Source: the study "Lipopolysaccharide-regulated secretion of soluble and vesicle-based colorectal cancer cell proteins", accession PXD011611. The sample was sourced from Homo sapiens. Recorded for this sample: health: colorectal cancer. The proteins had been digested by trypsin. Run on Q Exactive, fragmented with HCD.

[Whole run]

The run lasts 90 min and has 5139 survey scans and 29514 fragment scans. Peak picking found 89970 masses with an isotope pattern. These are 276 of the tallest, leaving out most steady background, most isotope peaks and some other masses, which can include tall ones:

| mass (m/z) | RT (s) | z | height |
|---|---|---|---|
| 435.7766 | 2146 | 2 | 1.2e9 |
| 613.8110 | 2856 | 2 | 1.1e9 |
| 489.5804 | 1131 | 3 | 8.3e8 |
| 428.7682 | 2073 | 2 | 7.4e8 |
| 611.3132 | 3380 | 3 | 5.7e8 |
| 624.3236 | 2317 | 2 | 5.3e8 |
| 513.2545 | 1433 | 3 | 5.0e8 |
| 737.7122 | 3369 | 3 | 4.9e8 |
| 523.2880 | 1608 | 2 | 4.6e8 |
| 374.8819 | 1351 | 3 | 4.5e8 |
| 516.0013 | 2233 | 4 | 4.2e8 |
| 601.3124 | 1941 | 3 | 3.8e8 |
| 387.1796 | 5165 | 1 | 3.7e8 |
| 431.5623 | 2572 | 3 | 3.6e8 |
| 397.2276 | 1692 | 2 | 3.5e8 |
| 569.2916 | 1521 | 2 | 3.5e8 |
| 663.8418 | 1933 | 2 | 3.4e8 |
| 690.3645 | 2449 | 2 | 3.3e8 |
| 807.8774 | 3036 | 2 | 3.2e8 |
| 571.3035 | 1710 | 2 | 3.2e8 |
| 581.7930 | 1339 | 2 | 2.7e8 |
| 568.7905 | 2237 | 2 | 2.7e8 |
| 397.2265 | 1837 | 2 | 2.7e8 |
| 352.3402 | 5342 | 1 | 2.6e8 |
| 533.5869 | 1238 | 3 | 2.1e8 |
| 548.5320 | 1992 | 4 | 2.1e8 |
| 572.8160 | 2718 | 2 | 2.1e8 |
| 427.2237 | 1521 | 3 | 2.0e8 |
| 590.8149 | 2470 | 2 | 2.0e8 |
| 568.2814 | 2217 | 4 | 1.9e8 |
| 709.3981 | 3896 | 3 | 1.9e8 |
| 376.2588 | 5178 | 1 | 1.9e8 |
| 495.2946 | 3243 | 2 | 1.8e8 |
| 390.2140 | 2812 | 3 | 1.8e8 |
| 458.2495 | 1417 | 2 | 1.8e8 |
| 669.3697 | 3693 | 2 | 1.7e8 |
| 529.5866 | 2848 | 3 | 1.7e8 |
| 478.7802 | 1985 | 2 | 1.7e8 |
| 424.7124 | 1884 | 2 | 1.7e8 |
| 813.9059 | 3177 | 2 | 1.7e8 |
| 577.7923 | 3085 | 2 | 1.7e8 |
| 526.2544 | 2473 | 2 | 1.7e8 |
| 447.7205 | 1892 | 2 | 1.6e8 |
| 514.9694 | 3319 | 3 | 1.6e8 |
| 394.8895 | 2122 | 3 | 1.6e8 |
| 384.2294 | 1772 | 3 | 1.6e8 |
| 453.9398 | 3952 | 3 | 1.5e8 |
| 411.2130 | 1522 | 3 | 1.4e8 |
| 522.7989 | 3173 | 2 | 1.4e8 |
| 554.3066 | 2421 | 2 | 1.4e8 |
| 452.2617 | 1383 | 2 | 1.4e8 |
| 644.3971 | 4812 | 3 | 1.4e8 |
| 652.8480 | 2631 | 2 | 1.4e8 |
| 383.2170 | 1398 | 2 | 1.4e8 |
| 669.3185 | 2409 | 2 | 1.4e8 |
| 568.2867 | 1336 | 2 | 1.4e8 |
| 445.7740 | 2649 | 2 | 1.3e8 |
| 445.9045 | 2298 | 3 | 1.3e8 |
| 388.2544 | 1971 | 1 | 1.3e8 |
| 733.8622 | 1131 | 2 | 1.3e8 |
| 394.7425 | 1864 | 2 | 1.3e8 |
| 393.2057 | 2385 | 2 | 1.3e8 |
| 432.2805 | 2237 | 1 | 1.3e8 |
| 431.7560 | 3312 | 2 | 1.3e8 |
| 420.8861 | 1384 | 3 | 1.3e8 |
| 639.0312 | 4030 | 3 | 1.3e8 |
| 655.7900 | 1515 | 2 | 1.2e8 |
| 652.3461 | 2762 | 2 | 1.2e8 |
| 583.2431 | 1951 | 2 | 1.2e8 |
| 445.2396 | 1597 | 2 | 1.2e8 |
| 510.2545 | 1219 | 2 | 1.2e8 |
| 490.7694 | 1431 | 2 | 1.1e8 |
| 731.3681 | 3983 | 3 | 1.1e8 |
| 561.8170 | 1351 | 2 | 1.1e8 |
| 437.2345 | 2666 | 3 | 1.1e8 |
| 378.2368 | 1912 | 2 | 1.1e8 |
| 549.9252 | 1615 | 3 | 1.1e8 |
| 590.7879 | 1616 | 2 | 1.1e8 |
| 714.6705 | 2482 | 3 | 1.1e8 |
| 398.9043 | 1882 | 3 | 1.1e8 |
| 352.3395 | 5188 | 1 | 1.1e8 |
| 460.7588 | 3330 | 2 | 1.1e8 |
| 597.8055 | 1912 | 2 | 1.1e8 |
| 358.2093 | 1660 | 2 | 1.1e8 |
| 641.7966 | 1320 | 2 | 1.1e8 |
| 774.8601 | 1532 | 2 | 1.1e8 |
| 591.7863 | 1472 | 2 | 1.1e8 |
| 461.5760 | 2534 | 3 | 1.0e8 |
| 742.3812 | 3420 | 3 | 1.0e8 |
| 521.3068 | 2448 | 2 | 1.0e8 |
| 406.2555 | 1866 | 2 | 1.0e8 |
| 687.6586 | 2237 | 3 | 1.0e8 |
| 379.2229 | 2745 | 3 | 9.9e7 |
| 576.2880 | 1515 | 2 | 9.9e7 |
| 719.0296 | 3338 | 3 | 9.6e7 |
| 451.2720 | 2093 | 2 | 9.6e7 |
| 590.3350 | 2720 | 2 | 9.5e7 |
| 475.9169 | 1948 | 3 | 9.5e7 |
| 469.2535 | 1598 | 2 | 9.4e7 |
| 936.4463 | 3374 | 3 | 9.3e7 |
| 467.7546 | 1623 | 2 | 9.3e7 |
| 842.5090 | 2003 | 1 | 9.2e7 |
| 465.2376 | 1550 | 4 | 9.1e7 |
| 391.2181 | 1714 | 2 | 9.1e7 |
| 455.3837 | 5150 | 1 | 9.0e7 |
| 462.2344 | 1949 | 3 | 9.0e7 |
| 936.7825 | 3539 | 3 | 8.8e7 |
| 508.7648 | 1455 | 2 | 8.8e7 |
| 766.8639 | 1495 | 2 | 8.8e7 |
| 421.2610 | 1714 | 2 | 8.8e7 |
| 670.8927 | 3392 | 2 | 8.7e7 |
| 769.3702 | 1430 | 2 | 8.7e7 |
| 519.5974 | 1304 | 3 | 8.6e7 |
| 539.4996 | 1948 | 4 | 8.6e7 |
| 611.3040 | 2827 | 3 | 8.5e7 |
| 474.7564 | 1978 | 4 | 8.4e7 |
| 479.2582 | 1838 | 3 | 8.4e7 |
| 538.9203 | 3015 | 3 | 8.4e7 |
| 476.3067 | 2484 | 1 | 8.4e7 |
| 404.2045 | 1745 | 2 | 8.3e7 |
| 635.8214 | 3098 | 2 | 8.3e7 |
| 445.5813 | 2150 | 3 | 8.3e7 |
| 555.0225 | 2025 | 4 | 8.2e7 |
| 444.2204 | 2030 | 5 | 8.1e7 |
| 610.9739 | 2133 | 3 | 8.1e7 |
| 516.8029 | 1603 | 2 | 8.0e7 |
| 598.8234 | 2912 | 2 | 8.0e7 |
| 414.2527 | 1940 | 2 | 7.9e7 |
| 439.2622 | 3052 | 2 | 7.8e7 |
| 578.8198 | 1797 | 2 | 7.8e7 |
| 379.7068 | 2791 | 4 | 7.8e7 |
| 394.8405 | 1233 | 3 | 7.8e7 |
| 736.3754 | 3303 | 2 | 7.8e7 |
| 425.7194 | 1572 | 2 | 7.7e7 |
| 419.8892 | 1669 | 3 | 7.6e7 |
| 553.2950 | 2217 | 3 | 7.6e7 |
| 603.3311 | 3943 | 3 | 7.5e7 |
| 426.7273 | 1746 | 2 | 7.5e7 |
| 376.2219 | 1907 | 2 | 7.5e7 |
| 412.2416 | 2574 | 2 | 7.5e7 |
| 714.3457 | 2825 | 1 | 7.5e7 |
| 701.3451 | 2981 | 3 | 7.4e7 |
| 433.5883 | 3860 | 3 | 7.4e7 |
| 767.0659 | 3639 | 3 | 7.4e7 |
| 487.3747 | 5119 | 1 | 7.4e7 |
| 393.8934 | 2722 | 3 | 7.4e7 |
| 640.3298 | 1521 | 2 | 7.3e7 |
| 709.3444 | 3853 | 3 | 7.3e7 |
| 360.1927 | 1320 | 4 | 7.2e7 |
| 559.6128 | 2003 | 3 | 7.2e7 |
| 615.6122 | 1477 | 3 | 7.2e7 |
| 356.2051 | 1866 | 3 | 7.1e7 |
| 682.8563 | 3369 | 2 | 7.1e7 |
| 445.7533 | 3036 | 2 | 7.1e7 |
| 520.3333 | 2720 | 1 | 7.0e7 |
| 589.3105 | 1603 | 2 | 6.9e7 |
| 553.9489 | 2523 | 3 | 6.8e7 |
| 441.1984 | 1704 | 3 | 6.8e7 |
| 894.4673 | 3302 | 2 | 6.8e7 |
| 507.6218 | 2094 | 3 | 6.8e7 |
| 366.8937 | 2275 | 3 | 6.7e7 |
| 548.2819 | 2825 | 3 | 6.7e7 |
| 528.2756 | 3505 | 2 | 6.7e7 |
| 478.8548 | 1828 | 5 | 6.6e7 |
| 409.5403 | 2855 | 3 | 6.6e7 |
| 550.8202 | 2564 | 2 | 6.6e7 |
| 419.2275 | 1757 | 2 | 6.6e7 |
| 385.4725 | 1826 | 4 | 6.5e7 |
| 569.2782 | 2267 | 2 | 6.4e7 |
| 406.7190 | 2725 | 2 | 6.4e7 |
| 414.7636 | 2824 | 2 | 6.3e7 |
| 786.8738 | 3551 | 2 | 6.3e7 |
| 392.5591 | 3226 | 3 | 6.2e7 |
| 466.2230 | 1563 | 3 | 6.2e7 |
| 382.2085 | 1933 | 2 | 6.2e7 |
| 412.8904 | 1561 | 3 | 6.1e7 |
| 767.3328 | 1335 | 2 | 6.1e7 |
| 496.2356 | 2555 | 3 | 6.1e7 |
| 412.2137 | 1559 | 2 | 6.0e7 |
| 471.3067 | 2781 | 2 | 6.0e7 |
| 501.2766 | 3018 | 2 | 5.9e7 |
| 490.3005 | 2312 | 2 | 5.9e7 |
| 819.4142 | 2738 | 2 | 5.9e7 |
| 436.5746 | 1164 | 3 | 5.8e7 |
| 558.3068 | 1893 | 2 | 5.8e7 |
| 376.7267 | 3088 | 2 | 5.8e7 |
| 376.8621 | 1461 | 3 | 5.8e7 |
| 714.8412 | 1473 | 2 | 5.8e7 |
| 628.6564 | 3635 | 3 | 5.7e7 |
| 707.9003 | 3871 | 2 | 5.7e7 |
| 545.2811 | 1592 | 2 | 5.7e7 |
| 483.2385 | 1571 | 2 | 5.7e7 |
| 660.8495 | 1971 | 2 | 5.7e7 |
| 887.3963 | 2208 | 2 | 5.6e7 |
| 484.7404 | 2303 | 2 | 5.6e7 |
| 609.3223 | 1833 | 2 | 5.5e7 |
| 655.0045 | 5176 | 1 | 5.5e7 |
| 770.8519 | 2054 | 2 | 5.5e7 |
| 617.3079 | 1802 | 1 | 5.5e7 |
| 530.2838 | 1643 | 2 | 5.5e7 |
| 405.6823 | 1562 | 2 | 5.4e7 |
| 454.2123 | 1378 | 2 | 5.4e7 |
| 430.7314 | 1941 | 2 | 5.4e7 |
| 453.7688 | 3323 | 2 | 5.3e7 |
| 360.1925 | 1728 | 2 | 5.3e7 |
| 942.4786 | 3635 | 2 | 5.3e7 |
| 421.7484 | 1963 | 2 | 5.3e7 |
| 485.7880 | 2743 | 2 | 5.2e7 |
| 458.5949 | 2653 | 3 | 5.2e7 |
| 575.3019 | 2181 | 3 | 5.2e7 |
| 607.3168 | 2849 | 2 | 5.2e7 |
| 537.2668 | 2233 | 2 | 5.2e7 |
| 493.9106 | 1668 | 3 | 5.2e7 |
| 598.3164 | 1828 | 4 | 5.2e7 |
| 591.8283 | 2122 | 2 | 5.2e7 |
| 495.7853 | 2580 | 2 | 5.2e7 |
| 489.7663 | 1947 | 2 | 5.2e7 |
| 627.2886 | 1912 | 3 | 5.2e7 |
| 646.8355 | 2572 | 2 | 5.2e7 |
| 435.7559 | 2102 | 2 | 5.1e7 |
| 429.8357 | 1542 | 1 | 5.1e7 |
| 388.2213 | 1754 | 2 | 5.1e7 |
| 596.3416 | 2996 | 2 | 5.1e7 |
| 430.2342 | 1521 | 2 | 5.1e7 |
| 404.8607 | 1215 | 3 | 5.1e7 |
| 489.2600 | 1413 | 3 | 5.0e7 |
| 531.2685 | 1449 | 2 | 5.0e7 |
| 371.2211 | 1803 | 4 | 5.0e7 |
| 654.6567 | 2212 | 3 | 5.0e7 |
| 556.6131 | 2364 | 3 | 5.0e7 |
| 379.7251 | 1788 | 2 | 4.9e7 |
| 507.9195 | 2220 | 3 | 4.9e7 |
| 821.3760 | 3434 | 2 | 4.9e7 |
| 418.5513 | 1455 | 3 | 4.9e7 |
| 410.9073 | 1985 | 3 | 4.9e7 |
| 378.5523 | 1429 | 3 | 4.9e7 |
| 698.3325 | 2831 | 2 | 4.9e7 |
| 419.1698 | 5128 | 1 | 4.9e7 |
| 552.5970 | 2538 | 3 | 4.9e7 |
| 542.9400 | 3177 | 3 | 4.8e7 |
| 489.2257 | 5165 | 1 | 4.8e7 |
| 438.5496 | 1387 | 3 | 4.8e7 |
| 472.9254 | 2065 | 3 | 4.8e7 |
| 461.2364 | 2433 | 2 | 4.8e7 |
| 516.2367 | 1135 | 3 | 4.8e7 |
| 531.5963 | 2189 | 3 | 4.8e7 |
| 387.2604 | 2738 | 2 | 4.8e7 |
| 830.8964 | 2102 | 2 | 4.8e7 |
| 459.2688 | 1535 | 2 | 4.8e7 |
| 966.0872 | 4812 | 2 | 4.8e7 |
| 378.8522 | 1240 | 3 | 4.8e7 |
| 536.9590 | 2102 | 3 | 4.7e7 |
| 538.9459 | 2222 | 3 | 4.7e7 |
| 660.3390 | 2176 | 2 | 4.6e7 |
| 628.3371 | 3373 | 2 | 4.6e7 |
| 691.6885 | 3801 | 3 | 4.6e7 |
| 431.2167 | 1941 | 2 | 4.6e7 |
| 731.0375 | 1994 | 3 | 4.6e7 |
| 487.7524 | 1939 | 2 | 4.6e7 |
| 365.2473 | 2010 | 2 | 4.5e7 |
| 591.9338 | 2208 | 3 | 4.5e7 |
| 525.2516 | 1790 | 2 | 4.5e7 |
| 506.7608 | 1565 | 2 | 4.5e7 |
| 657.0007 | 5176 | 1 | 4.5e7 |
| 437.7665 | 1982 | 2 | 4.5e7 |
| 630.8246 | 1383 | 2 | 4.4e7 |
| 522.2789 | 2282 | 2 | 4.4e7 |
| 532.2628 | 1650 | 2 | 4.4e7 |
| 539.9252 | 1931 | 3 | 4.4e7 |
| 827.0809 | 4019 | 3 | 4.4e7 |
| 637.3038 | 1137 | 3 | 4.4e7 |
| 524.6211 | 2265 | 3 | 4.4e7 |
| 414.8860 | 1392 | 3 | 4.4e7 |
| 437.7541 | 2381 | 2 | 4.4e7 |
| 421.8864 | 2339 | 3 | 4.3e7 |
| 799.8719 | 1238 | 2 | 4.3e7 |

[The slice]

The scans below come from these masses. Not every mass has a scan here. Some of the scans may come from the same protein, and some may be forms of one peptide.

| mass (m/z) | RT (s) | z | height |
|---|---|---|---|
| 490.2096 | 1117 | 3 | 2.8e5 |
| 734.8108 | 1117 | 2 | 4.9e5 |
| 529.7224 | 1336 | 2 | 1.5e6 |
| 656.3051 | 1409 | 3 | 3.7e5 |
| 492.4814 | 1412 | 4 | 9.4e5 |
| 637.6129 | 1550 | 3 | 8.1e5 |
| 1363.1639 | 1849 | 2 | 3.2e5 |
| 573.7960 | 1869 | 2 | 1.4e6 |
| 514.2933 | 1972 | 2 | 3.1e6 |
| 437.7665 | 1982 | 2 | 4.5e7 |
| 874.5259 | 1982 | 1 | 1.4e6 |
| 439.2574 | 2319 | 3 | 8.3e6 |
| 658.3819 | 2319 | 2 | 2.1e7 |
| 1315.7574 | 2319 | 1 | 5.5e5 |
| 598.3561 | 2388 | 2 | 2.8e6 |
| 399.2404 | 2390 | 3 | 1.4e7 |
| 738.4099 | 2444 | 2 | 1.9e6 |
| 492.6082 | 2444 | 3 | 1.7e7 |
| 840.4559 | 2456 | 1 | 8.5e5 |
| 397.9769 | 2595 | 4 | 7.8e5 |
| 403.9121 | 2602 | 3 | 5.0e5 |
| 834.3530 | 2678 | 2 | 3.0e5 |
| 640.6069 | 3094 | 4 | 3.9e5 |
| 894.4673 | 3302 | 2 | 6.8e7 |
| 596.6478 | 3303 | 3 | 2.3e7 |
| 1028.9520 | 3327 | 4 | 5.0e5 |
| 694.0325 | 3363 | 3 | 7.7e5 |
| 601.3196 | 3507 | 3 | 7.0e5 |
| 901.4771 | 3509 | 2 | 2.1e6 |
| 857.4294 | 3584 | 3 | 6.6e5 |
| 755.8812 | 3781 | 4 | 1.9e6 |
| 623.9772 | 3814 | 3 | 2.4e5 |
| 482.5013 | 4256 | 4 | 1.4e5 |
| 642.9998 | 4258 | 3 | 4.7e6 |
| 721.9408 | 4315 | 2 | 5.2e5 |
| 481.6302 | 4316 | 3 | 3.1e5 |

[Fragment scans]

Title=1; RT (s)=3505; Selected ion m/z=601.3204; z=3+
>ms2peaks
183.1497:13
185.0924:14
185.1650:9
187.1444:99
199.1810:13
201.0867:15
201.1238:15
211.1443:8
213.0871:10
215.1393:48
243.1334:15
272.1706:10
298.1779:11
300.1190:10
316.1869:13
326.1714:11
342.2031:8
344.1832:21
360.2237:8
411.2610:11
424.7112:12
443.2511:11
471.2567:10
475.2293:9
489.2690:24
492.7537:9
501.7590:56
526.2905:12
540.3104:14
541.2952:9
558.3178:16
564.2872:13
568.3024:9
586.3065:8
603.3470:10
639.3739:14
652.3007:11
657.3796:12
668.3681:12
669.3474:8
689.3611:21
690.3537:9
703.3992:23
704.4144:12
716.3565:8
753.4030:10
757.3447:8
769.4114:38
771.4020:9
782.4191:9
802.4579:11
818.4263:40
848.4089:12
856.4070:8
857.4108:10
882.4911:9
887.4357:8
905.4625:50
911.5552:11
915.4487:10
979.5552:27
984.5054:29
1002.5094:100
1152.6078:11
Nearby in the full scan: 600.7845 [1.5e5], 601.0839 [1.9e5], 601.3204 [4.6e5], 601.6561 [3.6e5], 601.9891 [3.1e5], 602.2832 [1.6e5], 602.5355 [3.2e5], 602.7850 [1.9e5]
Call: TITLEVE[+14.0157]PSDTIENVK
Conf.: 90%
Interpreted peaks:
185.0924,int(PS)
187.1444,a_2
215.1393,b_2
243.1334,int(LE)
298.1779,b_3-18
300.1190,int(PSD)
316.1869,b_3
326.1714,int(TLE-18)
342.2031,int(LEV)
344.1832,int(TLE)
360.2237,y_3
411.2610,b_4-18
443.2511,int(TLEV)
471.2567,y_4-18
489.2690,y_4
492.7537,y_9-18(2+)
501.7590,y_9(2+)
540.3104,b_5-18
558.3178,b_5
564.2872,y_10-18(2+)
639.3739,b_6-18
657.3796,b_6
703.3992,y_6
818.4263,y_7
905.4625,y_8
1002.5094,y_9

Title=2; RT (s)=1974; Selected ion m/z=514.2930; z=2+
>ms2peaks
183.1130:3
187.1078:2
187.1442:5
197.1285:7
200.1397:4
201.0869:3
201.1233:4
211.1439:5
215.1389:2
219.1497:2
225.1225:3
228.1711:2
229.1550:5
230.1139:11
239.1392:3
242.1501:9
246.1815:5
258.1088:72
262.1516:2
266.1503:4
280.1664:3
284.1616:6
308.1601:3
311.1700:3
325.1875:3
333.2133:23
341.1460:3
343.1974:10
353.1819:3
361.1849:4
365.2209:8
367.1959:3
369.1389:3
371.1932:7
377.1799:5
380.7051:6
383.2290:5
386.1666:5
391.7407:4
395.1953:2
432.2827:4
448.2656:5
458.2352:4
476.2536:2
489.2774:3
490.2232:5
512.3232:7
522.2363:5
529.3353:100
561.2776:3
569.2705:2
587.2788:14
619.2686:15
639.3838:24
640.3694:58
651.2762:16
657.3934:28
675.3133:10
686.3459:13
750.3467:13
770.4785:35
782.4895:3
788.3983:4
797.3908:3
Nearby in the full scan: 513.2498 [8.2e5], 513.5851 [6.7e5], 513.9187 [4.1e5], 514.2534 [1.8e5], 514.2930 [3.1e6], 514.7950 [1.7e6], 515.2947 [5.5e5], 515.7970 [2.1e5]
Call: GGE[+14.0157]IQPVSVK
Conf.: 85%
Interpreted peaks:
187.1078,int(VS)
197.1285,int(PV)
201.0869,int(GE[+14.0157])
228.1711,y_2-18
229.1550,y_2-17
230.1139,a_3
242.1501,int(IQ)
246.1815,y_2
258.1088,b_3
266.1503,int(PVS-18)
284.1616,int(PVS)
325.1875,int(QPV)
333.2133,y_3
343.1974,a_4
353.1819,b_4-18
371.1932,b_4
383.2290,int(PVSV)
432.2827,y_4
448.2656,y_8-18(2+)
529.3353,y_5
639.3838,y_6-18
640.3694,y_6-17
657.3934,y_6
770.4785,y_7

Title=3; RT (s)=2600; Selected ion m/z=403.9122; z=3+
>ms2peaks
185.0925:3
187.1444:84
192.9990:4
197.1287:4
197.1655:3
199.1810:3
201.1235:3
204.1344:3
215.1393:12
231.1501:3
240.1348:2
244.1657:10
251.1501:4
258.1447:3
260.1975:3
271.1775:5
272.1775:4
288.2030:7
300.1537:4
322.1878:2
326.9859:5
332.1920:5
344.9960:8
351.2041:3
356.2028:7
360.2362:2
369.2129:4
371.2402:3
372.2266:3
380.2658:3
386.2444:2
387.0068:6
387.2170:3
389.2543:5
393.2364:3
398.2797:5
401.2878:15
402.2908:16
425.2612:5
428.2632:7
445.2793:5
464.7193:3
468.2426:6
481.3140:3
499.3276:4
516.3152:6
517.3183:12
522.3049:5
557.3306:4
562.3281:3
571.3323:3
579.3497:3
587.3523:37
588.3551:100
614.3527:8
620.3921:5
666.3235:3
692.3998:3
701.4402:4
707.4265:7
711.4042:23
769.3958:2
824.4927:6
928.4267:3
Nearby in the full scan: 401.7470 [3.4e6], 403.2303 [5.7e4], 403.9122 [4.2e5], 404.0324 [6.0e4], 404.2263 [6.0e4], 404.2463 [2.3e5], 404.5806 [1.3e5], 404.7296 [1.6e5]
Call: TGVKLPGGLE[+14.0157]PK
Conf.: 90%
Interpreted peaks:
240.1348,b_3-18
244.1657,y_2
258.1447,b_3
356.2028,y_7(2+)
369.2129,b_4-17
386.2444,b_4
387.2170,y_3
481.3140,b_5-18
499.3276,b_5
517.3183,y_10-18(2+)
557.3306,y_5
579.3497,b_6-17
614.3527,y_6
692.3998,b_8-18
711.4042,y_7
824.4927,y_8

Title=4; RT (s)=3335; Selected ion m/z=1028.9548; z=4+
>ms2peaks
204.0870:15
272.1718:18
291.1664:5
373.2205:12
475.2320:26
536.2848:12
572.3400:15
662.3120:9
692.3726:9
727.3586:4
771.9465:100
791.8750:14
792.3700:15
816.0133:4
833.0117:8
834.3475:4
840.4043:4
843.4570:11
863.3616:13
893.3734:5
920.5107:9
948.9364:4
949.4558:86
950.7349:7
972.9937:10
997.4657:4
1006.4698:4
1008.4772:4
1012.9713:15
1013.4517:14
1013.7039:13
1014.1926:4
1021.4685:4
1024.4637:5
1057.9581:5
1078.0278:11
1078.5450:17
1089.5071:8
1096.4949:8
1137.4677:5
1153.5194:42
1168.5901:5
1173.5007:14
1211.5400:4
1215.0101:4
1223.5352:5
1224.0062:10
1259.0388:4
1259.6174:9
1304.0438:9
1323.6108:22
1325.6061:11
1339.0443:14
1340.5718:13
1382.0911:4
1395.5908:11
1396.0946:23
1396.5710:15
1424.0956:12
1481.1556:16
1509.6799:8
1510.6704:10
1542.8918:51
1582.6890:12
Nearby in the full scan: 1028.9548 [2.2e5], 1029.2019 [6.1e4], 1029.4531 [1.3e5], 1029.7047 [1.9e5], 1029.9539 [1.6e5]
Call: C[+57.0215]RPPVGC[+57.0215]EELVREPGC[+57.0215]GC[+57.0215]C[+57.0215]ATC[+57.0215]ALGLGM[+15.9949]PC[+57.0215]GVYTPR
Conf.: 90%
Interpreted peaks:
272.1718,y_2
373.2205,y_3
475.2320,y_8(2+)
536.2848,y_4
662.3120,y_12(2+)
692.3726,y_6
727.3586,b_12(2+)
791.8750,b_13(2+)
792.3700,b_13(2+) iso1
816.0133,b_21(3+)
840.4043,b_14(2+)
948.9364,b_16(2+)
949.4558,y_8
1024.4637,parent-18(4+)
1096.4949,y_9
1137.4677,b_19(2+)
1153.5194,y_10
1215.0101,b_21-17(2+)
1223.5352,b_21(2+)
1259.6174,y_12-64
1323.6108,y_12
1339.0443,b_23(2+)
1395.5908,b_24(2+)
1396.0946,b_24(2+) iso1
1424.0956,b_25(2+)
1582.6890,b_28(2+)

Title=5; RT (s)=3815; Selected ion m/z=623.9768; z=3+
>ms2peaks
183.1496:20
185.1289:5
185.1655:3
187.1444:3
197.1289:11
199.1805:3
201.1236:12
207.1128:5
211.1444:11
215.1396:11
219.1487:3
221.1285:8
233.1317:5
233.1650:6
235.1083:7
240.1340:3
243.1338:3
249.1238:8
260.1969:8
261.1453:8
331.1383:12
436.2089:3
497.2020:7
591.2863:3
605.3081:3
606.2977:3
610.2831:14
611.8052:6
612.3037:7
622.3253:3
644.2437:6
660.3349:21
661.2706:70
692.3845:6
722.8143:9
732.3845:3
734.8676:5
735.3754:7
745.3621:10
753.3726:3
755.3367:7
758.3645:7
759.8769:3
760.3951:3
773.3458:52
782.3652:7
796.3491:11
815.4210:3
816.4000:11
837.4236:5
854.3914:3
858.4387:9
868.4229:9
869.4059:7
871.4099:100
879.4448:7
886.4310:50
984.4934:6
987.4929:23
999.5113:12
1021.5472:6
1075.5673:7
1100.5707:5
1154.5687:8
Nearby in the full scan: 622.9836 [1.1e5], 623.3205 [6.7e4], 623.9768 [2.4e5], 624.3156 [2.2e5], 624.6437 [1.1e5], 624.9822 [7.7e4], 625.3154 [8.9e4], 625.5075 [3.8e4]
Call: THE[+14.0157]DLYIIPIPNC[+57.0215]DR
Conf.: 75%
Other possibilities: THED[+14.0157]LYIIPIPNC[+57.0215]DR - 10%
Interpreted peaks, taking the likeliest candidate:
183.1496,int(IP-28)
211.1444,int(IP)
331.1383,y_5(2+)
436.2089,y_7(2+)
497.2020,b_4
610.2831,b_5
644.2437,y_5-17
661.2706,y_5
755.3367,b_6-18
773.3458,b_6
816.4000,y_13(2+)
854.3914,y_7-17
858.4387,a_7
868.4229,b_7-18
871.4099,y_7
886.4310,b_7
984.4934,y_8
999.5113,b_8

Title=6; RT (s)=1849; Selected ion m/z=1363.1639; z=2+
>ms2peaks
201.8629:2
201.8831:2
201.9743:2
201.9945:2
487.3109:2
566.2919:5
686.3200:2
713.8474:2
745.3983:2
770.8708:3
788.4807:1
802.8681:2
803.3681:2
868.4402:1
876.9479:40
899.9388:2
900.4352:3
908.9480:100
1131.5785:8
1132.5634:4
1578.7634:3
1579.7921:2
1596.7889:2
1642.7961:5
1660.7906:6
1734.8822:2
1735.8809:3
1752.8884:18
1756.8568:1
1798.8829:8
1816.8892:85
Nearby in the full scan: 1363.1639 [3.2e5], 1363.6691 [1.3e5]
Call: not identified

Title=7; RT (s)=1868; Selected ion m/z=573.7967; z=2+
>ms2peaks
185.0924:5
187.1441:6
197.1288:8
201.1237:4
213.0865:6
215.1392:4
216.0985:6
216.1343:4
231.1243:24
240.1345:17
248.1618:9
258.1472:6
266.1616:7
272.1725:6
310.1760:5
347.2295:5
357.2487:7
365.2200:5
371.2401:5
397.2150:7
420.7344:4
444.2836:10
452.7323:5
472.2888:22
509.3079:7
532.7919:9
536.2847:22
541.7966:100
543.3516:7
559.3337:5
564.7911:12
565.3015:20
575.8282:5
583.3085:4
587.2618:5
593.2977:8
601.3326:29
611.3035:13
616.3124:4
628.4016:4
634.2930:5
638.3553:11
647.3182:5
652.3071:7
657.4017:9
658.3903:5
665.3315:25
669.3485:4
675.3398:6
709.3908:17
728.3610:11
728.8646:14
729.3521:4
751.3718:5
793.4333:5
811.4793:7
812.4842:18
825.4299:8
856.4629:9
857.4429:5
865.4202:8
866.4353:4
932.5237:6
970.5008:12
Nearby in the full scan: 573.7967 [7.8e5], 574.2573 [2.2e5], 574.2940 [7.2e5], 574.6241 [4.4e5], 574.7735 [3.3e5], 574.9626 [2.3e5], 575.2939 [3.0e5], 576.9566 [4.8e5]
Call: [-17.0265]-QLEKETLM[+15.9949]R
Conf.: 99%
Interpreted peaks:
197.1288,a_2
371.2401,y_3-64
397.2150,y_6(2+)
452.7323,y_7-18(2+)
472.2888,y_4-64
536.2847,y_4
541.7966,parent-64(2+)
564.7911,parent-18(2+)
583.3085,a_5
593.2977,b_5-18
601.3326,y_5-64
611.3035,b_5
647.3182,y_5-18
665.3315,y_5
793.4333,y_6
825.4299,b_7

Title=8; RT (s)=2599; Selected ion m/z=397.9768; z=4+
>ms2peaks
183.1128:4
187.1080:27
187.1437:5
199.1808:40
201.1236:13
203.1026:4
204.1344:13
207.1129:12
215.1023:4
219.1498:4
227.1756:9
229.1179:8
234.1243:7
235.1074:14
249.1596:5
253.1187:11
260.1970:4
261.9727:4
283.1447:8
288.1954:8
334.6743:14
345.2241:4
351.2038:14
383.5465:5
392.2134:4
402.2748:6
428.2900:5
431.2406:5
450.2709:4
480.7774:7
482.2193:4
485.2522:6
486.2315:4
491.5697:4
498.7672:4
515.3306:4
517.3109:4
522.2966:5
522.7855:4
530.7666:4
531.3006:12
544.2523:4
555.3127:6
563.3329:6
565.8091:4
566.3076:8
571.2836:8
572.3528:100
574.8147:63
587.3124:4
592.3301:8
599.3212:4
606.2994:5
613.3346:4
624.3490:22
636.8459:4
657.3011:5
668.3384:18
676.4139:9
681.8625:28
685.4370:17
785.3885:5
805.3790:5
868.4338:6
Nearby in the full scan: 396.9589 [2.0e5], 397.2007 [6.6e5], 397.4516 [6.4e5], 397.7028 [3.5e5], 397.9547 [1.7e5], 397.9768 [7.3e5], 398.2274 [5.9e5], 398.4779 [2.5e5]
Call: IIDVSTVKELC[+57.0215]RR
Conf.: 99%
Interpreted peaks:
199.1808,a_2
227.1756,b_2
383.5465,y_9(3+)
431.2406,y_6(2+)
480.7774,y_7(2+)
522.2966,y_8-18(2+)
522.7855,y_8-17(2+)
531.3006,y_8(2+)
565.8091,y_9-18(2+)
574.8147,y_9(2+)
587.3124,y_4-17
624.3490,y_10(2+)
681.8625,y_11(2+)

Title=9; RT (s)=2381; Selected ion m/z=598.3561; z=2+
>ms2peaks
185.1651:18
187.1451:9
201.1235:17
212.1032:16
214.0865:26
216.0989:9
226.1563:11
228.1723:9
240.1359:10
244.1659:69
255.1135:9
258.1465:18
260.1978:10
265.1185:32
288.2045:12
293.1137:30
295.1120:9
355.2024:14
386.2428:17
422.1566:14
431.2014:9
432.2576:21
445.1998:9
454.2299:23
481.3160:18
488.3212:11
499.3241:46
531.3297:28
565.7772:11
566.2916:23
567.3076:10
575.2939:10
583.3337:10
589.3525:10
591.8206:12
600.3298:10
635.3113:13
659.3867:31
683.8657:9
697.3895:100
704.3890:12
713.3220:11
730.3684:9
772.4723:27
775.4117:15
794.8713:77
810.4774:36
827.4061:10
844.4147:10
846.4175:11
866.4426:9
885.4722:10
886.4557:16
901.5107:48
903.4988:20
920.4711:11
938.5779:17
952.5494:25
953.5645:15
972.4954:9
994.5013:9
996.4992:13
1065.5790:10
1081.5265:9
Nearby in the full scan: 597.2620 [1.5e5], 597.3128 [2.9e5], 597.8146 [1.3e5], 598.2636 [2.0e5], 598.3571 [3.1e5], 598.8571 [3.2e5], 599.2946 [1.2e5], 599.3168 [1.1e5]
Against scan 3, this peptide measures about 14.02 Da lighter. Shared peaks include that scan's b_3, b_4, b_5 and y_2. Shifted by that mass: scan 3's y_6 to 600.3298, y_7 to 697.3895, y_8 to 810.4774.
Call: TGVKLPGGLEPK
Conf.: 90%
Interpreted peaks:
212.1032,int(PGG)
226.1563,y_2-18
240.1359,b_3-18
244.1659,y_2
258.1465,b_3
355.2024,y_3-18
386.2428,b_4
454.2299,int(PGGLE)
481.3160,b_5-18
499.3241,b_5
589.3525,parent-18(2+)
600.3298,y_6
697.3895,y_7
810.4774,y_8
938.5779,y_9
952.5494,b_10

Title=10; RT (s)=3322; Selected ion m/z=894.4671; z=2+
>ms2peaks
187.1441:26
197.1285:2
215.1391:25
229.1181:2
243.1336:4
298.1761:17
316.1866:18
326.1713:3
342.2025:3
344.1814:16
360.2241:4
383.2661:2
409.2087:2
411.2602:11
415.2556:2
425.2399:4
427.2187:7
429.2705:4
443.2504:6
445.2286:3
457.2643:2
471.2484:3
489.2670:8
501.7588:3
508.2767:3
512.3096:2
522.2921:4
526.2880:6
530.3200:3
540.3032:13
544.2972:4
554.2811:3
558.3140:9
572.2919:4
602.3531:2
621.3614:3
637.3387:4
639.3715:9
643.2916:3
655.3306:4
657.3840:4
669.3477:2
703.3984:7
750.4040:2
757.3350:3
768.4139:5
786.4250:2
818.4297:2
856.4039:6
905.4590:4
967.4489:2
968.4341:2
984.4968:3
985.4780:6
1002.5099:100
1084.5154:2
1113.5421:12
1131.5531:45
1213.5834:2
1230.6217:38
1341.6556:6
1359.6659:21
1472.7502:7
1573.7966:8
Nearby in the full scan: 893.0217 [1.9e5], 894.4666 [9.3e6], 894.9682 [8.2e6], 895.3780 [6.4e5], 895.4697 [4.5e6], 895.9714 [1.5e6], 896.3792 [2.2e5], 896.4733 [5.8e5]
Compared with scan 1, the neutral mass is about 14.02 Da lighter. The peaks in common include scan 1's b_6, y_3, y_4, y_6, y_7, y_8, y_9 and y_9(2+).
Call: TITLEVEPSDTIENVK
Conf.: 99%
Interpreted peaks:
187.1441,a_2
197.1285,b_2-18
215.1391,b_2
229.1181,int(EV)
243.1336,int(LE)
298.1761,b_3-18
316.1866,b_3
326.1713,int(VEP)
342.2025,int(LEV)
344.1814,int(TLE)
360.2241,y_3
411.2602,b_4-18
429.2705,b_4
443.2504,int(TLEV)
457.2643,int(ITLE)
471.2484,int(LEVE)
489.2670,y_4
501.7588,y_9(2+)
530.3200,a_5
540.3032,b_5-18
558.3140,b_5
602.3531,y_5
639.3715,b_6-18
643.2916,int(PSDTIE)
657.3840,b_6
703.3984,y_6
768.4139,b_7-18
786.4250,b_7
818.4297,y_7
905.4590,y_8
984.4968,y_9-18
985.4780,y_9-17
1002.5099,y_9
1113.5421,y_10-18
1131.5531,y_10
1230.6217,y_11
1341.6556,y_12-18
1359.6659,y_12
1472.7502,y_13
1573.7966,y_14

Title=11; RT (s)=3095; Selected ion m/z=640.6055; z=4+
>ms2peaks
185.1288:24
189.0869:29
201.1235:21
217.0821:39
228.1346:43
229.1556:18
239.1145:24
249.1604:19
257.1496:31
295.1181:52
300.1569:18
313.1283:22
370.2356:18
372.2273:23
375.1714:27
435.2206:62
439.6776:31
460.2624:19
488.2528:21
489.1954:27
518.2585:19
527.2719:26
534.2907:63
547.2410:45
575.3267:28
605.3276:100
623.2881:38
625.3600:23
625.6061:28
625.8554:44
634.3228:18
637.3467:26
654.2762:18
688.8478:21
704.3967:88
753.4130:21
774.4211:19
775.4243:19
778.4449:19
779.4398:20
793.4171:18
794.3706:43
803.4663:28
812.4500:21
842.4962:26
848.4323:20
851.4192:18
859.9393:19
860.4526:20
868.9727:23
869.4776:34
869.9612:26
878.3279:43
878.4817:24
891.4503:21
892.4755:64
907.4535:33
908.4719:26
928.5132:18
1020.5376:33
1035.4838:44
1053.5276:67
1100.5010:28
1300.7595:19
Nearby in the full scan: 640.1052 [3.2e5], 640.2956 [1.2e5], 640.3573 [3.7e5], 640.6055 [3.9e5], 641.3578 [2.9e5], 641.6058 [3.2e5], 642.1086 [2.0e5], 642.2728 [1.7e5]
Call: GGIM[+15.9949]LPEKSQGKVLQATVVAVGSGSK selected as M+2
Conf.: 40%
Other possibilities: GGIM[+15.9949]LPEKSQGKVLQ[+0.9840]ATVVAVGSGSK selected as M+1 - 35%; GGIM[+15.9949]LPEKSQ[+0.9840]GKVLQATVVAVGSGSK selected as M+1 - 15%
Interpreted peaks, taking the likeliest candidate:
228.1346,b_3
375.1714,b_4
435.2206,y_5
460.2624,a_5
488.2528,b_5
534.2907,y_6
605.3276,y_7
625.8554,y_25(4+)
704.3967,y_8
775.4243,b_24(3+)
778.4449,b_8-64
803.4663,y_9
868.9727,b_17-18(2+)
869.4776,b_17-18(2+) iso1

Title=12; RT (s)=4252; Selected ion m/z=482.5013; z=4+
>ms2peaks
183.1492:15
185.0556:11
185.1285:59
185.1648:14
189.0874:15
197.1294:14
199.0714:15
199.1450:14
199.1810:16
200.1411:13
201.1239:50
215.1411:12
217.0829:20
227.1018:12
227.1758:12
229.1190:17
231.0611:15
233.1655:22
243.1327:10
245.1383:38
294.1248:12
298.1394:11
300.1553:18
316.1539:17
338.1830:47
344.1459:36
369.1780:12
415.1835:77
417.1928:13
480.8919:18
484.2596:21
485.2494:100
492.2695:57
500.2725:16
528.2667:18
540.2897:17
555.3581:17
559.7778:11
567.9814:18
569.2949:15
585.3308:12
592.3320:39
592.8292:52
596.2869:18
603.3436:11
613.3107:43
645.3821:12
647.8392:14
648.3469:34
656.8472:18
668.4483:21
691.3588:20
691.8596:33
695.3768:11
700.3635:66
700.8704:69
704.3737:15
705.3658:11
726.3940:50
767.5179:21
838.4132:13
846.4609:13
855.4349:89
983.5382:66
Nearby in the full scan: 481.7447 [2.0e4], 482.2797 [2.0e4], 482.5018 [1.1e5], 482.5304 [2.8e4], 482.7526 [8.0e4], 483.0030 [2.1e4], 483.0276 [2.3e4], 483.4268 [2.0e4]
Call: ALDDISESIKELQFYR
Conf.: 99%
Interpreted peaks:
185.1285,b_2
189.0874,int(SE-28)
199.0714,int(SE-18)
201.1239,int(IS)
217.0829,int(SE)
229.1190,int(LD)
231.0611,int(DD)
243.1327,y_3(2+)
300.1553,b_3
338.1830,y_2
344.1459,int(LDD)
415.1835,b_4
485.2494,y_3
492.2695,y_7(2+)
500.2725,a_5
528.2667,b_5
592.3320,y_9(2+)
592.8292,y_9(2+) iso1
596.2869,y_4-17
613.3107,y_4
647.8392,y_10-18(2+)
656.8472,y_10(2+)
691.3588,y_11-18(2+)
691.8596,y_11-17(2+)
700.3635,y_11(2+)
700.8704,y_11(2+) iso1
726.3940,y_5
838.4132,y_6-17
855.4349,y_6
983.5382,y_7

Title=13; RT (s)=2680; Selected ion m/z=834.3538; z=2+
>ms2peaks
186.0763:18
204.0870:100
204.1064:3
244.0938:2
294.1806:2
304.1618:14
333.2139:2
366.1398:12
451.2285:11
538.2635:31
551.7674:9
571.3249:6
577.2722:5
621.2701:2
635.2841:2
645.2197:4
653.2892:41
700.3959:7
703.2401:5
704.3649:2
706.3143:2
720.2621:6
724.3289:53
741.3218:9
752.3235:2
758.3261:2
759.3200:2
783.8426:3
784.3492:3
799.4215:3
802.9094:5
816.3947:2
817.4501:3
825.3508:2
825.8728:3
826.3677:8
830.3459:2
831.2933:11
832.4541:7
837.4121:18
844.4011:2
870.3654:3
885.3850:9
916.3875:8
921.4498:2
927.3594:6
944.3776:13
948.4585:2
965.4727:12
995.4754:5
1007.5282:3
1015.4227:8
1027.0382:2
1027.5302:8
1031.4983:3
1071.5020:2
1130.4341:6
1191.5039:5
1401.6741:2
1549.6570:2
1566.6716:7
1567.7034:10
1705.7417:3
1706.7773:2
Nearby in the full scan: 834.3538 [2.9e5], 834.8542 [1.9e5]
Call: GELDC[+47.9847]HQLADSFRE
Conf.: 85%
Interpreted peaks:
304.1618,y_2
451.2285,y_3
538.2635,y_4
551.7674,y_9(2+)
635.2841,y_5-18
653.2892,y_5
703.2401,b_6
706.3143,y_6-18
724.3289,y_6
741.3218,y_12(2+)
752.3235,b_13-17(2+)
825.3508,parent-18(2+)
831.2933,b_7
837.4121,y_7
916.3875,a_8
927.3594,b_8-17
944.3776,b_8
965.4727,y_8
1015.4227,b_9
1130.4341,b_10

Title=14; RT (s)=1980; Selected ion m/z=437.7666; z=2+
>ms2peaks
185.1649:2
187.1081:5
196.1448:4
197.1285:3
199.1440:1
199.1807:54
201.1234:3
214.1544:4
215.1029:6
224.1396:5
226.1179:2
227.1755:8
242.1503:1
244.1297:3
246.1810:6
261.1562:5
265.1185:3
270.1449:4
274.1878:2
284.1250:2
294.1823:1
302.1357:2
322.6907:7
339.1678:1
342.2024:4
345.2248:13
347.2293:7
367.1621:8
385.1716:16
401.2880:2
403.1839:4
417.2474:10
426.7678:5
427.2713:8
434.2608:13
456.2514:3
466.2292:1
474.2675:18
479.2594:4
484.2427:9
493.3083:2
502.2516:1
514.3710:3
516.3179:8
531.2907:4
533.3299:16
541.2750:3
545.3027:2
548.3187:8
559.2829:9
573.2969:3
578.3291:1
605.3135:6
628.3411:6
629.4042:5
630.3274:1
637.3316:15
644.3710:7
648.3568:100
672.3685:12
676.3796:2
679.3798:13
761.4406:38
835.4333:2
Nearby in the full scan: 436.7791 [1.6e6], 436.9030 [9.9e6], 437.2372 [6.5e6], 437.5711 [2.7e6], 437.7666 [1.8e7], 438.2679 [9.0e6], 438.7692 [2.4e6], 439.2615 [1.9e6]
Call: IIDVSTVK
Conf.: 99%
Interpreted peaks:
187.1081,int(VS)
199.1807,a_2
201.1234,int(TV)
215.1029,int(DV)
227.1755,b_2
246.1810,y_2
284.1250,int(DVS-18)
302.1357,int(DVS)
342.2024,b_3
347.2293,y_3
403.1839,int(DVST)
434.2608,y_4
533.3299,y_5
648.3568,y_6
761.4406,y_7

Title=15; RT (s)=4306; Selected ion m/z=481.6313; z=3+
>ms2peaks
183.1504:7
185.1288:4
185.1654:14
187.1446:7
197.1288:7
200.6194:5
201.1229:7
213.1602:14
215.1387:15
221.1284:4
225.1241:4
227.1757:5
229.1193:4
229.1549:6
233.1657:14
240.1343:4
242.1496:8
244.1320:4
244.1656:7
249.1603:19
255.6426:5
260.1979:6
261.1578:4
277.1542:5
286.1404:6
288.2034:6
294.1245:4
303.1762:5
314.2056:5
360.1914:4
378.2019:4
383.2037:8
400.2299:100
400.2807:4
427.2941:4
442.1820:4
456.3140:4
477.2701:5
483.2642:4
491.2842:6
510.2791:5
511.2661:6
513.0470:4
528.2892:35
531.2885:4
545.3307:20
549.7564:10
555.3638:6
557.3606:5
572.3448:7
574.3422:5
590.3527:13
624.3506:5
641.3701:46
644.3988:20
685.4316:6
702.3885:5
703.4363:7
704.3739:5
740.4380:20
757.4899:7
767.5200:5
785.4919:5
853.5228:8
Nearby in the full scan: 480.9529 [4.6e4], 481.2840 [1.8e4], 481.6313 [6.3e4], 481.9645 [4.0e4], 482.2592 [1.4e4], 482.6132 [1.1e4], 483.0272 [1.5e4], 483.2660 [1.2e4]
Call: LYTLVLVLQPQR
Conf.: 99%
Interpreted peaks:
185.1654,int(LV-28)
187.1446,int(TL-28)
197.1288,int(TL-18)
200.6194,y_3(2+)
213.1602,int(LV)
215.1387,int(TL)
242.1496,int(LQ)
249.1603,a_2
277.1542,b_2
303.1762,y_2
314.2056,int(TLV)
360.1914,b_3-18
378.2019,b_3
383.2037,y_3-17
400.2299,y_3
477.2701,int(YTLV)
491.2842,b_4
510.2791,y_4-18
511.2661,y_4-17
528.2892,y_4
572.3448,b_5-18
590.3527,b_5
624.3506,y_5-17
641.3701,y_5
685.4316,b_6-18
703.4363,b_6
740.4380,y_6
853.5228,y_7

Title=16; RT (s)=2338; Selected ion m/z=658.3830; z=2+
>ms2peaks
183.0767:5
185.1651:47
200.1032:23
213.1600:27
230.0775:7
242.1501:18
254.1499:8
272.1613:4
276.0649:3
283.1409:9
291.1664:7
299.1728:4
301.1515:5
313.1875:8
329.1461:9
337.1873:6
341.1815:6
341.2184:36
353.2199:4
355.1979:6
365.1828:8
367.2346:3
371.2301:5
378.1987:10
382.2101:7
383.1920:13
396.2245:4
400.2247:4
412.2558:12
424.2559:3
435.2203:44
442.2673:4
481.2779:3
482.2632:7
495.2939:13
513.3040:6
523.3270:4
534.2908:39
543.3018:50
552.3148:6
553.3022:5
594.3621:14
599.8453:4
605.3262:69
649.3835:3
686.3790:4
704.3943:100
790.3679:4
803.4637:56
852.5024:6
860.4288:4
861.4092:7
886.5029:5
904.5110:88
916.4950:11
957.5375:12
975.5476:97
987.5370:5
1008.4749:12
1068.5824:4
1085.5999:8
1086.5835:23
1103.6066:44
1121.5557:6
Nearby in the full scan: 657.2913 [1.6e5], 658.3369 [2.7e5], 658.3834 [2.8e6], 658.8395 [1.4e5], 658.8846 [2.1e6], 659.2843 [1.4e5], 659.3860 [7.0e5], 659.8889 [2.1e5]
Call: VLQATVVAVGSGSK
Conf.: 99%
Interpreted peaks:
185.1651,a_2
200.1032,int(QA)
213.1600,b_2
242.1501,int(LQ)
254.1499,int(ATV-18)
272.1613,int(ATV)
283.1409,int(QAT-18)
291.1664,y_3
301.1515,int(QAT)
313.1875,int(LQA)
341.2184,b_3
371.2301,int(ATVV)
378.1987,y_4
412.2558,b_4
435.2203,y_5
495.2939,b_5-18
513.3040,b_5
534.2908,y_6
543.3018,y_12-18(2+)
594.3621,b_6-18
599.8453,y_13-18(2+)
605.3262,y_7
649.3835,parent-18(2+)
686.3790,y_8-18
704.3943,y_8
803.4637,y_9
886.5029,y_10-18
904.5110,y_10
957.5375,y_11-18
975.5476,y_11
1085.5999,y_12-18
1086.5835,y_12-17
1103.6066,y_12

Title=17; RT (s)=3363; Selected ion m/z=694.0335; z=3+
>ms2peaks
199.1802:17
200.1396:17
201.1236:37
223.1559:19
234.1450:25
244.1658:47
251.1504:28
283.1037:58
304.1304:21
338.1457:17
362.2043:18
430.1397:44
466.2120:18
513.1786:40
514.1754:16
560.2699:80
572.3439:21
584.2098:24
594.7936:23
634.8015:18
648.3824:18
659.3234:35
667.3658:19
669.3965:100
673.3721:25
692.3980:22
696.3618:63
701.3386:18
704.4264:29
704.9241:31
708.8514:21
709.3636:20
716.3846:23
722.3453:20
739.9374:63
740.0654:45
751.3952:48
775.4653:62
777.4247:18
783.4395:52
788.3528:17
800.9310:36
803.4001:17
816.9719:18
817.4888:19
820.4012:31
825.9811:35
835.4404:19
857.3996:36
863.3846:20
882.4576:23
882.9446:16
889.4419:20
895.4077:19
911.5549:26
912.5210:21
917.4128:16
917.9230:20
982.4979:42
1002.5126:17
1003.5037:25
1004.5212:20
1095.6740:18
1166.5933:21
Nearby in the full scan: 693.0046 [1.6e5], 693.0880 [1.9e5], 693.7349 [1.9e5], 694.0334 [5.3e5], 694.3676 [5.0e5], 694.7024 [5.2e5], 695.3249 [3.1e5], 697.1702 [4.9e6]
Call: [-17.0265]-QGNM[+15.9949]TAALQAALKNPPINTK
Conf.: 99%
Interpreted peaks:
283.1037,b_3
362.2043,y_3
430.1397,b_4
513.1786,b_5-18
572.3439,y_5
584.2098,b_6-18
669.3965,y_6
704.4264,y_13(2+)
704.9241,y_13(2+) iso1
722.3453,b_8-64
739.9374,y_14(2+)
775.4653,y_15(2+)
783.4395,y_7
803.4001,b_16(2+)
816.9719,y_16-18(2+)
825.9811,y_16(2+)
1095.6740,y_10

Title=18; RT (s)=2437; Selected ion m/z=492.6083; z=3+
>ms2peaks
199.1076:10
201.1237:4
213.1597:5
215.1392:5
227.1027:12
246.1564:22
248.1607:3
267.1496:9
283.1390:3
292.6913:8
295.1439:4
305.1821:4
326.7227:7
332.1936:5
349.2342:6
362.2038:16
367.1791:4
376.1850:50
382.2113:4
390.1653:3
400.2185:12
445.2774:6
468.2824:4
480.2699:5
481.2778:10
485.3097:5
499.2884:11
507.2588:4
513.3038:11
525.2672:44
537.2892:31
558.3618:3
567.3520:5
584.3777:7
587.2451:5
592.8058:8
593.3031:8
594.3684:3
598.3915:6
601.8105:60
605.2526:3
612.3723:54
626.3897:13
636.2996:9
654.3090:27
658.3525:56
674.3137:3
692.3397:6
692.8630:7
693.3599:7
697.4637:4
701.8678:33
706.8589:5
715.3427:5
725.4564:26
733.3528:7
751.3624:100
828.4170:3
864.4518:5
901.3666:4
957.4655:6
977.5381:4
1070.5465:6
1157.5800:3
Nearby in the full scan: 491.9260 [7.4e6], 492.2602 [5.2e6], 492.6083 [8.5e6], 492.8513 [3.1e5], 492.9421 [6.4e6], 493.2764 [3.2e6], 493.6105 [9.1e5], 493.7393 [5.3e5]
Call: VGDKVLLPEYGGTK
Conf.: 99%
Interpreted peaks:
199.1076,int(PE-28)
213.1597,int(VL)
227.1027,int(PE)
248.1607,y_2
305.1821,y_3
362.2038,y_4
367.1791,y_7-18(2+)
376.1850,y_7(2+)
382.2113,b_4-18
390.1653,int(PEY)
400.2185,b_4
481.2778,b_5-18
499.2884,b_5
507.2588,y_5-18
525.2672,y_5
584.3777,a_6
605.2526,int(PEYGGT)
612.3723,b_6
636.2996,y_6-18
654.3090,y_6
697.4637,a_7
725.4564,b_7
733.3528,y_7-18
751.3624,y_7
864.4518,y_8
977.5381,y_9

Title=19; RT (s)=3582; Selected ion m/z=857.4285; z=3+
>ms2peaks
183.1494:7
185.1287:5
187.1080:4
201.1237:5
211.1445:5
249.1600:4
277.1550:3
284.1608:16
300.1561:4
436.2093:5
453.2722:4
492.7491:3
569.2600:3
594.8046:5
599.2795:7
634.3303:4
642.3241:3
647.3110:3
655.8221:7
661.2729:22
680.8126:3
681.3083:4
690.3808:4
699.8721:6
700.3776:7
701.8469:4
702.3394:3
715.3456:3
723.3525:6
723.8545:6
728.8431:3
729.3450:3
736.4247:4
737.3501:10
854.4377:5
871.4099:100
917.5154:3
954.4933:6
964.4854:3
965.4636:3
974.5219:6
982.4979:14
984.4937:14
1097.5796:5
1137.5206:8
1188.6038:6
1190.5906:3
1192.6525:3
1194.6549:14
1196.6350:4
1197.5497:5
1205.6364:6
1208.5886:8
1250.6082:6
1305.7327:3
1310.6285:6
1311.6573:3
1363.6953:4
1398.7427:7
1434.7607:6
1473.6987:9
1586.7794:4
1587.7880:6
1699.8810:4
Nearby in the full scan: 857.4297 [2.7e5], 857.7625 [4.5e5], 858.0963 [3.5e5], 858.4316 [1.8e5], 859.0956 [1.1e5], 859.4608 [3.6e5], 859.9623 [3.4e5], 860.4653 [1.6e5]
Call: LAASQ[+0.9840]SRTHEDLYIIPIPNC[+57.0215]DR
Conf.: 60%
Other possibilities: LAASQSR[+0.9840]THEDLYIIPIPNC[+57.0215]DR - 20%
Interpreted peaks, taking the likeliest candidate:
183.1494,int(IP-28)
185.1287,b_2
211.1445,int(IP)
249.1600,int(LY-28)
277.1550,int(LY)
436.2093,y_7(2+)
492.7491,y_8(2+)
599.2795,b_11(2+)
647.3110,b_12-17(2+)
655.8221,b_12(2+)
661.2729,y_5
728.8431,b_13-17(2+)
729.3450,b_13-17(2+) iso1
737.3501,b_13(2+)
871.4099,y_7
984.4937,y_8
1097.5796,y_9
1197.5497,b_11
1310.6285,b_12
1473.6987,b_13
1586.7794,b_14
1587.7880,b_14 iso1
1699.8810,b_15

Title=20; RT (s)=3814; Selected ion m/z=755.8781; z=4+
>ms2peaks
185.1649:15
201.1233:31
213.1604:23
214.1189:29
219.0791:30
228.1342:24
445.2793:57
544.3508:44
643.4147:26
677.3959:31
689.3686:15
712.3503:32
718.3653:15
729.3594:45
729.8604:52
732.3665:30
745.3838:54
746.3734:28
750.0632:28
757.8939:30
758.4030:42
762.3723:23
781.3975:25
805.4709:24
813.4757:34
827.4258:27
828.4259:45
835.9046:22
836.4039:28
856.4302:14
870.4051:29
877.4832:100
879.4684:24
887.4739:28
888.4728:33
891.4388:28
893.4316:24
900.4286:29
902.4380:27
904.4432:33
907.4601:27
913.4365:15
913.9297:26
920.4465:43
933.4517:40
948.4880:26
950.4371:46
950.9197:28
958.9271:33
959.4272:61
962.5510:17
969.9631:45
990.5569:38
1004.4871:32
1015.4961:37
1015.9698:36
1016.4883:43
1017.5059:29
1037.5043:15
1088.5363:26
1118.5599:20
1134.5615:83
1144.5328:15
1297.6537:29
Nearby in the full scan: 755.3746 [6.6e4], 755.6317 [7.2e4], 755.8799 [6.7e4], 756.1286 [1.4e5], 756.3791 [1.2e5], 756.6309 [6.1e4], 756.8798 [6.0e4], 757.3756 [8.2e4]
Call: IQHSITAQDHQ[+0.9840]PTPDSC[+57.0215]IISM[+15.9949]VVGQLK
Conf.: 50%
Other possibilities: IQHSITAQ[+0.9840]DHQPTPDSC[+57.0215]IISM[+15.9949]VVGQLK - 15%; IQ[+0.9840]HSITAQDHQPTPDSC[+57.0215]IISM[+15.9949]VVGQLK - 15%
Interpreted peaks, taking the likeliest candidate:
445.2793,y_4
544.3508,y_5
643.4147,y_6
729.8604,b_13(2+)
835.9046,b_15(2+)
836.4039,b_15(2+) iso1
870.4051,b_16-18(2+)
877.4832,y_8
879.4684,b_8
950.4371,b_17-18(2+)
950.9197,b_17-17(2+)
959.4272,b_17(2+)
990.5569,y_9
1015.9698,b_18(2+)

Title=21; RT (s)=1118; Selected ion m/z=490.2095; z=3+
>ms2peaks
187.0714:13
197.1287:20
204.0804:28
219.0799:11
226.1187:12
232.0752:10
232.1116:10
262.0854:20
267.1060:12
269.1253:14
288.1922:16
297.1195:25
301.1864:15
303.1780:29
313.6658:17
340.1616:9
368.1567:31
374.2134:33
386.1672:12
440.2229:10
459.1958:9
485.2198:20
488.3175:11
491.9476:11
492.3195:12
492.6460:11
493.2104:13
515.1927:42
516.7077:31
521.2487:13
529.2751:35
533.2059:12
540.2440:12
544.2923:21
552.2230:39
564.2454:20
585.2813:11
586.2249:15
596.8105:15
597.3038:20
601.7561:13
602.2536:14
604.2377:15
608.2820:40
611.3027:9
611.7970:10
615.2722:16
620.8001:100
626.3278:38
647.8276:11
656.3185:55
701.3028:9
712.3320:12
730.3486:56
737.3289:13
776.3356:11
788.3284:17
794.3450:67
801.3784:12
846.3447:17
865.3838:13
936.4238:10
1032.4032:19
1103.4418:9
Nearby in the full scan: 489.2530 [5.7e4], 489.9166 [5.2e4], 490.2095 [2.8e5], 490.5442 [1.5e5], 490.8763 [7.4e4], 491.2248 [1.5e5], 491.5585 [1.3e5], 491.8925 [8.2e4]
Call: EGGAAM[+15.9949]AAGESM[+15.9949]AQR
Conf.: 99%
Interpreted peaks:
187.0714,b_2
297.1195,b_4-18
303.1780,y_2
368.1567,b_5-18
374.2134,y_3
386.1672,b_5
515.1927,b_6-18
521.2487,y_4
533.2059,b_6
540.2440,b_7-64
586.2249,b_7-18
604.2377,b_7
608.2820,y_5
730.3486,y_7-64
737.3289,y_6
776.3356,y_7-18
794.3450,y_7
865.3838,y_8
936.4238,y_9

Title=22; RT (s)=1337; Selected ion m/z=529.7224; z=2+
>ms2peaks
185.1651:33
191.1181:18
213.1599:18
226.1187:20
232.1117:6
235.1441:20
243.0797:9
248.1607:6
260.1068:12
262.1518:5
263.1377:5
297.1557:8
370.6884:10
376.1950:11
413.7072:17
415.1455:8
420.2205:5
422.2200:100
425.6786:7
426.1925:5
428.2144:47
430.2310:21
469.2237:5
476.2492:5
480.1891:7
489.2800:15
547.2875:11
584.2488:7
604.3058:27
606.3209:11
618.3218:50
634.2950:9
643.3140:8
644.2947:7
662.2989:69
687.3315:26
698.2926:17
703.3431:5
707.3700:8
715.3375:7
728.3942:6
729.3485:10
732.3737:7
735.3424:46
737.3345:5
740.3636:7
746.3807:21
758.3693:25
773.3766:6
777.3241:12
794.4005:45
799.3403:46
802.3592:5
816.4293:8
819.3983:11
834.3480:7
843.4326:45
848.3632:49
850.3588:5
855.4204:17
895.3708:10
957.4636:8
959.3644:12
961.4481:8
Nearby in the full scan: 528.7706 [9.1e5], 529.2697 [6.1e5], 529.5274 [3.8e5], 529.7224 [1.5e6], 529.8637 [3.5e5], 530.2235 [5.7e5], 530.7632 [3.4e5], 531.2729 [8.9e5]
Call: VC[+57.0215]TNDM[+15.9949]FR
Conf.: 90%
Interpreted peaks:
232.1117,a_2
260.1068,b_2
469.2237,y_3
480.1891,y_7(2+)
584.2488,y_4
634.2950,y_5-64
698.2926,y_5
735.3424,y_6-64
799.3403,y_6
895.3708,y_7-64
959.3644,y_7

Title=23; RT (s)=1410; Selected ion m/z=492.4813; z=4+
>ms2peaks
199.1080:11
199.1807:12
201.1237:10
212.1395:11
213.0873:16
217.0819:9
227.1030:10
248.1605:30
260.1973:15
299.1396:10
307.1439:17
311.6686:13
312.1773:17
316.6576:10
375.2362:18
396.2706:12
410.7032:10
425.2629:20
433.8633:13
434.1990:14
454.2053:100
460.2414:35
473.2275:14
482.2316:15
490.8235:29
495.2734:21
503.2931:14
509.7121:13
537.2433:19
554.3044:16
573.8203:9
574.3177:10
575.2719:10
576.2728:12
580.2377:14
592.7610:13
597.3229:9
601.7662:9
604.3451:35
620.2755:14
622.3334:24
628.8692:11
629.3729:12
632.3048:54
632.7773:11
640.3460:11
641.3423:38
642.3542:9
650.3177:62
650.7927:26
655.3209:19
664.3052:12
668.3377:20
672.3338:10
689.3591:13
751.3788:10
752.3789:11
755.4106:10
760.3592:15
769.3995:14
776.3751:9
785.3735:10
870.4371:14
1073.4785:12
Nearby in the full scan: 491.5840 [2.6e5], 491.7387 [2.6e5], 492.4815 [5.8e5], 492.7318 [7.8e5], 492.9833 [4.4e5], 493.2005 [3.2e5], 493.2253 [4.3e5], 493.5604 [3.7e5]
Call: EDARPVPQ[+0.9840]GSC[+57.0215]QSELHR
Conf.: 95%
Interpreted peaks:
217.0819,a_2
312.1773,y_2
425.2629,y_3
433.8633,y_11(3+)
434.1990,y_11(3+) iso1
454.2053,b_4-18
537.2433,y_9(2+)
554.3044,y_4
592.7610,y_10-18(2+)
601.7662,y_10(2+)
640.3460,a_6
641.3423,y_5
668.3377,b_6
751.3788,y_6-18
769.3995,y_6
1073.4785,y_9

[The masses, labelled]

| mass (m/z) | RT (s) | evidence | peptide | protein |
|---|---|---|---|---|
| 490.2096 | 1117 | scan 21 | EGGAAM[+15.9949]AAGESM[+15.9949]AQR | REXO2 |
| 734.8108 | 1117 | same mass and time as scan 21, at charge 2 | EGGAAM[+15.9949]AAGESM[+15.9949]AQR | REXO2 |
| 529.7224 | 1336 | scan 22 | VC[+57.0215]TNDM[+15.9949]FR | NUTF2 |
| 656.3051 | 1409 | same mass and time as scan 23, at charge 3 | EDARPVPQ[+0.9840]GSC[+57.0215]QSELHR | IGFBP4 |
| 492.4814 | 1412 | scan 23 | EDARPVPQ[+0.9840]GSC[+57.0215]QSELHR | IGFBP4 |
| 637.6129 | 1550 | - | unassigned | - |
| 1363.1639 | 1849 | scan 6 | unassigned | - |
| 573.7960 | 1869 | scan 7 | [-17.0265]-QLEKETLM[+15.9949]R | LMNB2 |
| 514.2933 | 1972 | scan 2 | GGE[+14.0157]IQPVSVK | HSPE1 |
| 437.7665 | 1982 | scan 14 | IIDVSTVK | REXO2 |
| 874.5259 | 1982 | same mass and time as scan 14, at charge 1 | IIDVSTVK | REXO2 |
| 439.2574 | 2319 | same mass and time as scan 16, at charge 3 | VLQATVVAVGSGSK | HSPE1 |
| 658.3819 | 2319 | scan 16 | VLQATVVAVGSGSK | HSPE1 |
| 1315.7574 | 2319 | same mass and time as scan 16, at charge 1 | VLQATVVAVGSGSK | HSPE1 |
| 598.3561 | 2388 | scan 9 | TGVKLPGGLEPK | IGFBP4 |
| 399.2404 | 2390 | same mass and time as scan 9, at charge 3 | TGVKLPGGLEPK | IGFBP4 |
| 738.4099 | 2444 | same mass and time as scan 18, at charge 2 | VGDKVLLPEYGGTK | HSPE1 |
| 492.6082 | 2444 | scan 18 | VGDKVLLPEYGGTK | HSPE1 |
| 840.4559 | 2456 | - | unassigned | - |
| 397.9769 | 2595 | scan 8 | IIDVSTVKELC[+57.0215]RR | REXO2 |
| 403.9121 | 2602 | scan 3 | TGVKLPGGLE[+14.0157]PK | IGFBP4 |
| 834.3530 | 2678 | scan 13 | GELDC[+47.9847]HQLADSFRE | IGFBP4 |
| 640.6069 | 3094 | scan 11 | GGIM[+15.9949]LPEKSQGKVLQATVVAVGSGSK selected as M+2 (uncertain) | HSPE1 |
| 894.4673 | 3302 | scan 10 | TITLEVEPSDTIENVK | RPS27A (or a close relative) |
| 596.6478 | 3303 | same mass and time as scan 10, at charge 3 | TITLEVEPSDTIENVK | RPS27A (or a close relative) |
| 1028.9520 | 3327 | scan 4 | C[+57.0215]RPPVGC[+57.0215]EELVREPGC[+57.0215]GC[+57.0215]C[+57.0215]ATC[+57.0215]ALGLGM[+15.9949]PC[+57.0215]GVYTPR | IGFBP4 |
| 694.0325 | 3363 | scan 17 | [-17.0265]-QGNM[+15.9949]TAALQAALKNPPINTK | ARPC5 |
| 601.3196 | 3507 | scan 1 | TITLEVE[+14.0157]PSDTIENVK | RPS27A (or a close relative) |
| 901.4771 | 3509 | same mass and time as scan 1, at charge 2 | TITLEVE[+14.0157]PSDTIENVK | RPS27A (or a close relative) |
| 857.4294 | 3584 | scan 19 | LAASQ[+0.9840]SRTHEDLYIIPIPNC[+57.0215]DR (uncertain) | IGFBP4, if the peptide is right |
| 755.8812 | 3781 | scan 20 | IQHSITAQDHQ[+0.9840]PTPDSC[+57.0215]IISM[+15.9949]VVGQLK (uncertain) | NUTF2, if the peptide is right |
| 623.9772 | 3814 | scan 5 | THE[+14.0157]DLYIIPIPNC[+57.0215]DR (site uncertain) | IGFBP4 |
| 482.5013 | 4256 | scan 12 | ALDDISESIKELQFYR | REXO2 |
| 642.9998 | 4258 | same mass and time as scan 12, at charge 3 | ALDDISESIKELQFYR | REXO2 |
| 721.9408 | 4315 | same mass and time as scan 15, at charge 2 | LYTLVLVLQPQR | NUDT1 |
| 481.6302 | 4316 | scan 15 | LYTLVLVLQPQR | NUDT1 |

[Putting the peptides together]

- Scans 2, 11, 16 and 18: 4 peptides of 10 kDa heat shock protein, mitochondrial (HSPE1, P61604). These scans cover residues 29-54 and 57-80 of its 102 residues.
- Scans 3, 4, 5, 9, 13 and 23: 5 peptides of Insulin-like growth factor-binding protein 4 (IGFBP4, P22692). These scans cover residues 38-73, 164-180, 192-206 and 233-258 of its 258 residues. Scan 19 may belong here too.
- Scans 8, 12, 14 and 21: 4 peptides of Oligoribonuclease, mitochondrial (REXO2, Q9Y3B8). These scans cover residues 28-42, 166-178 and 196-211 of its 237 residues.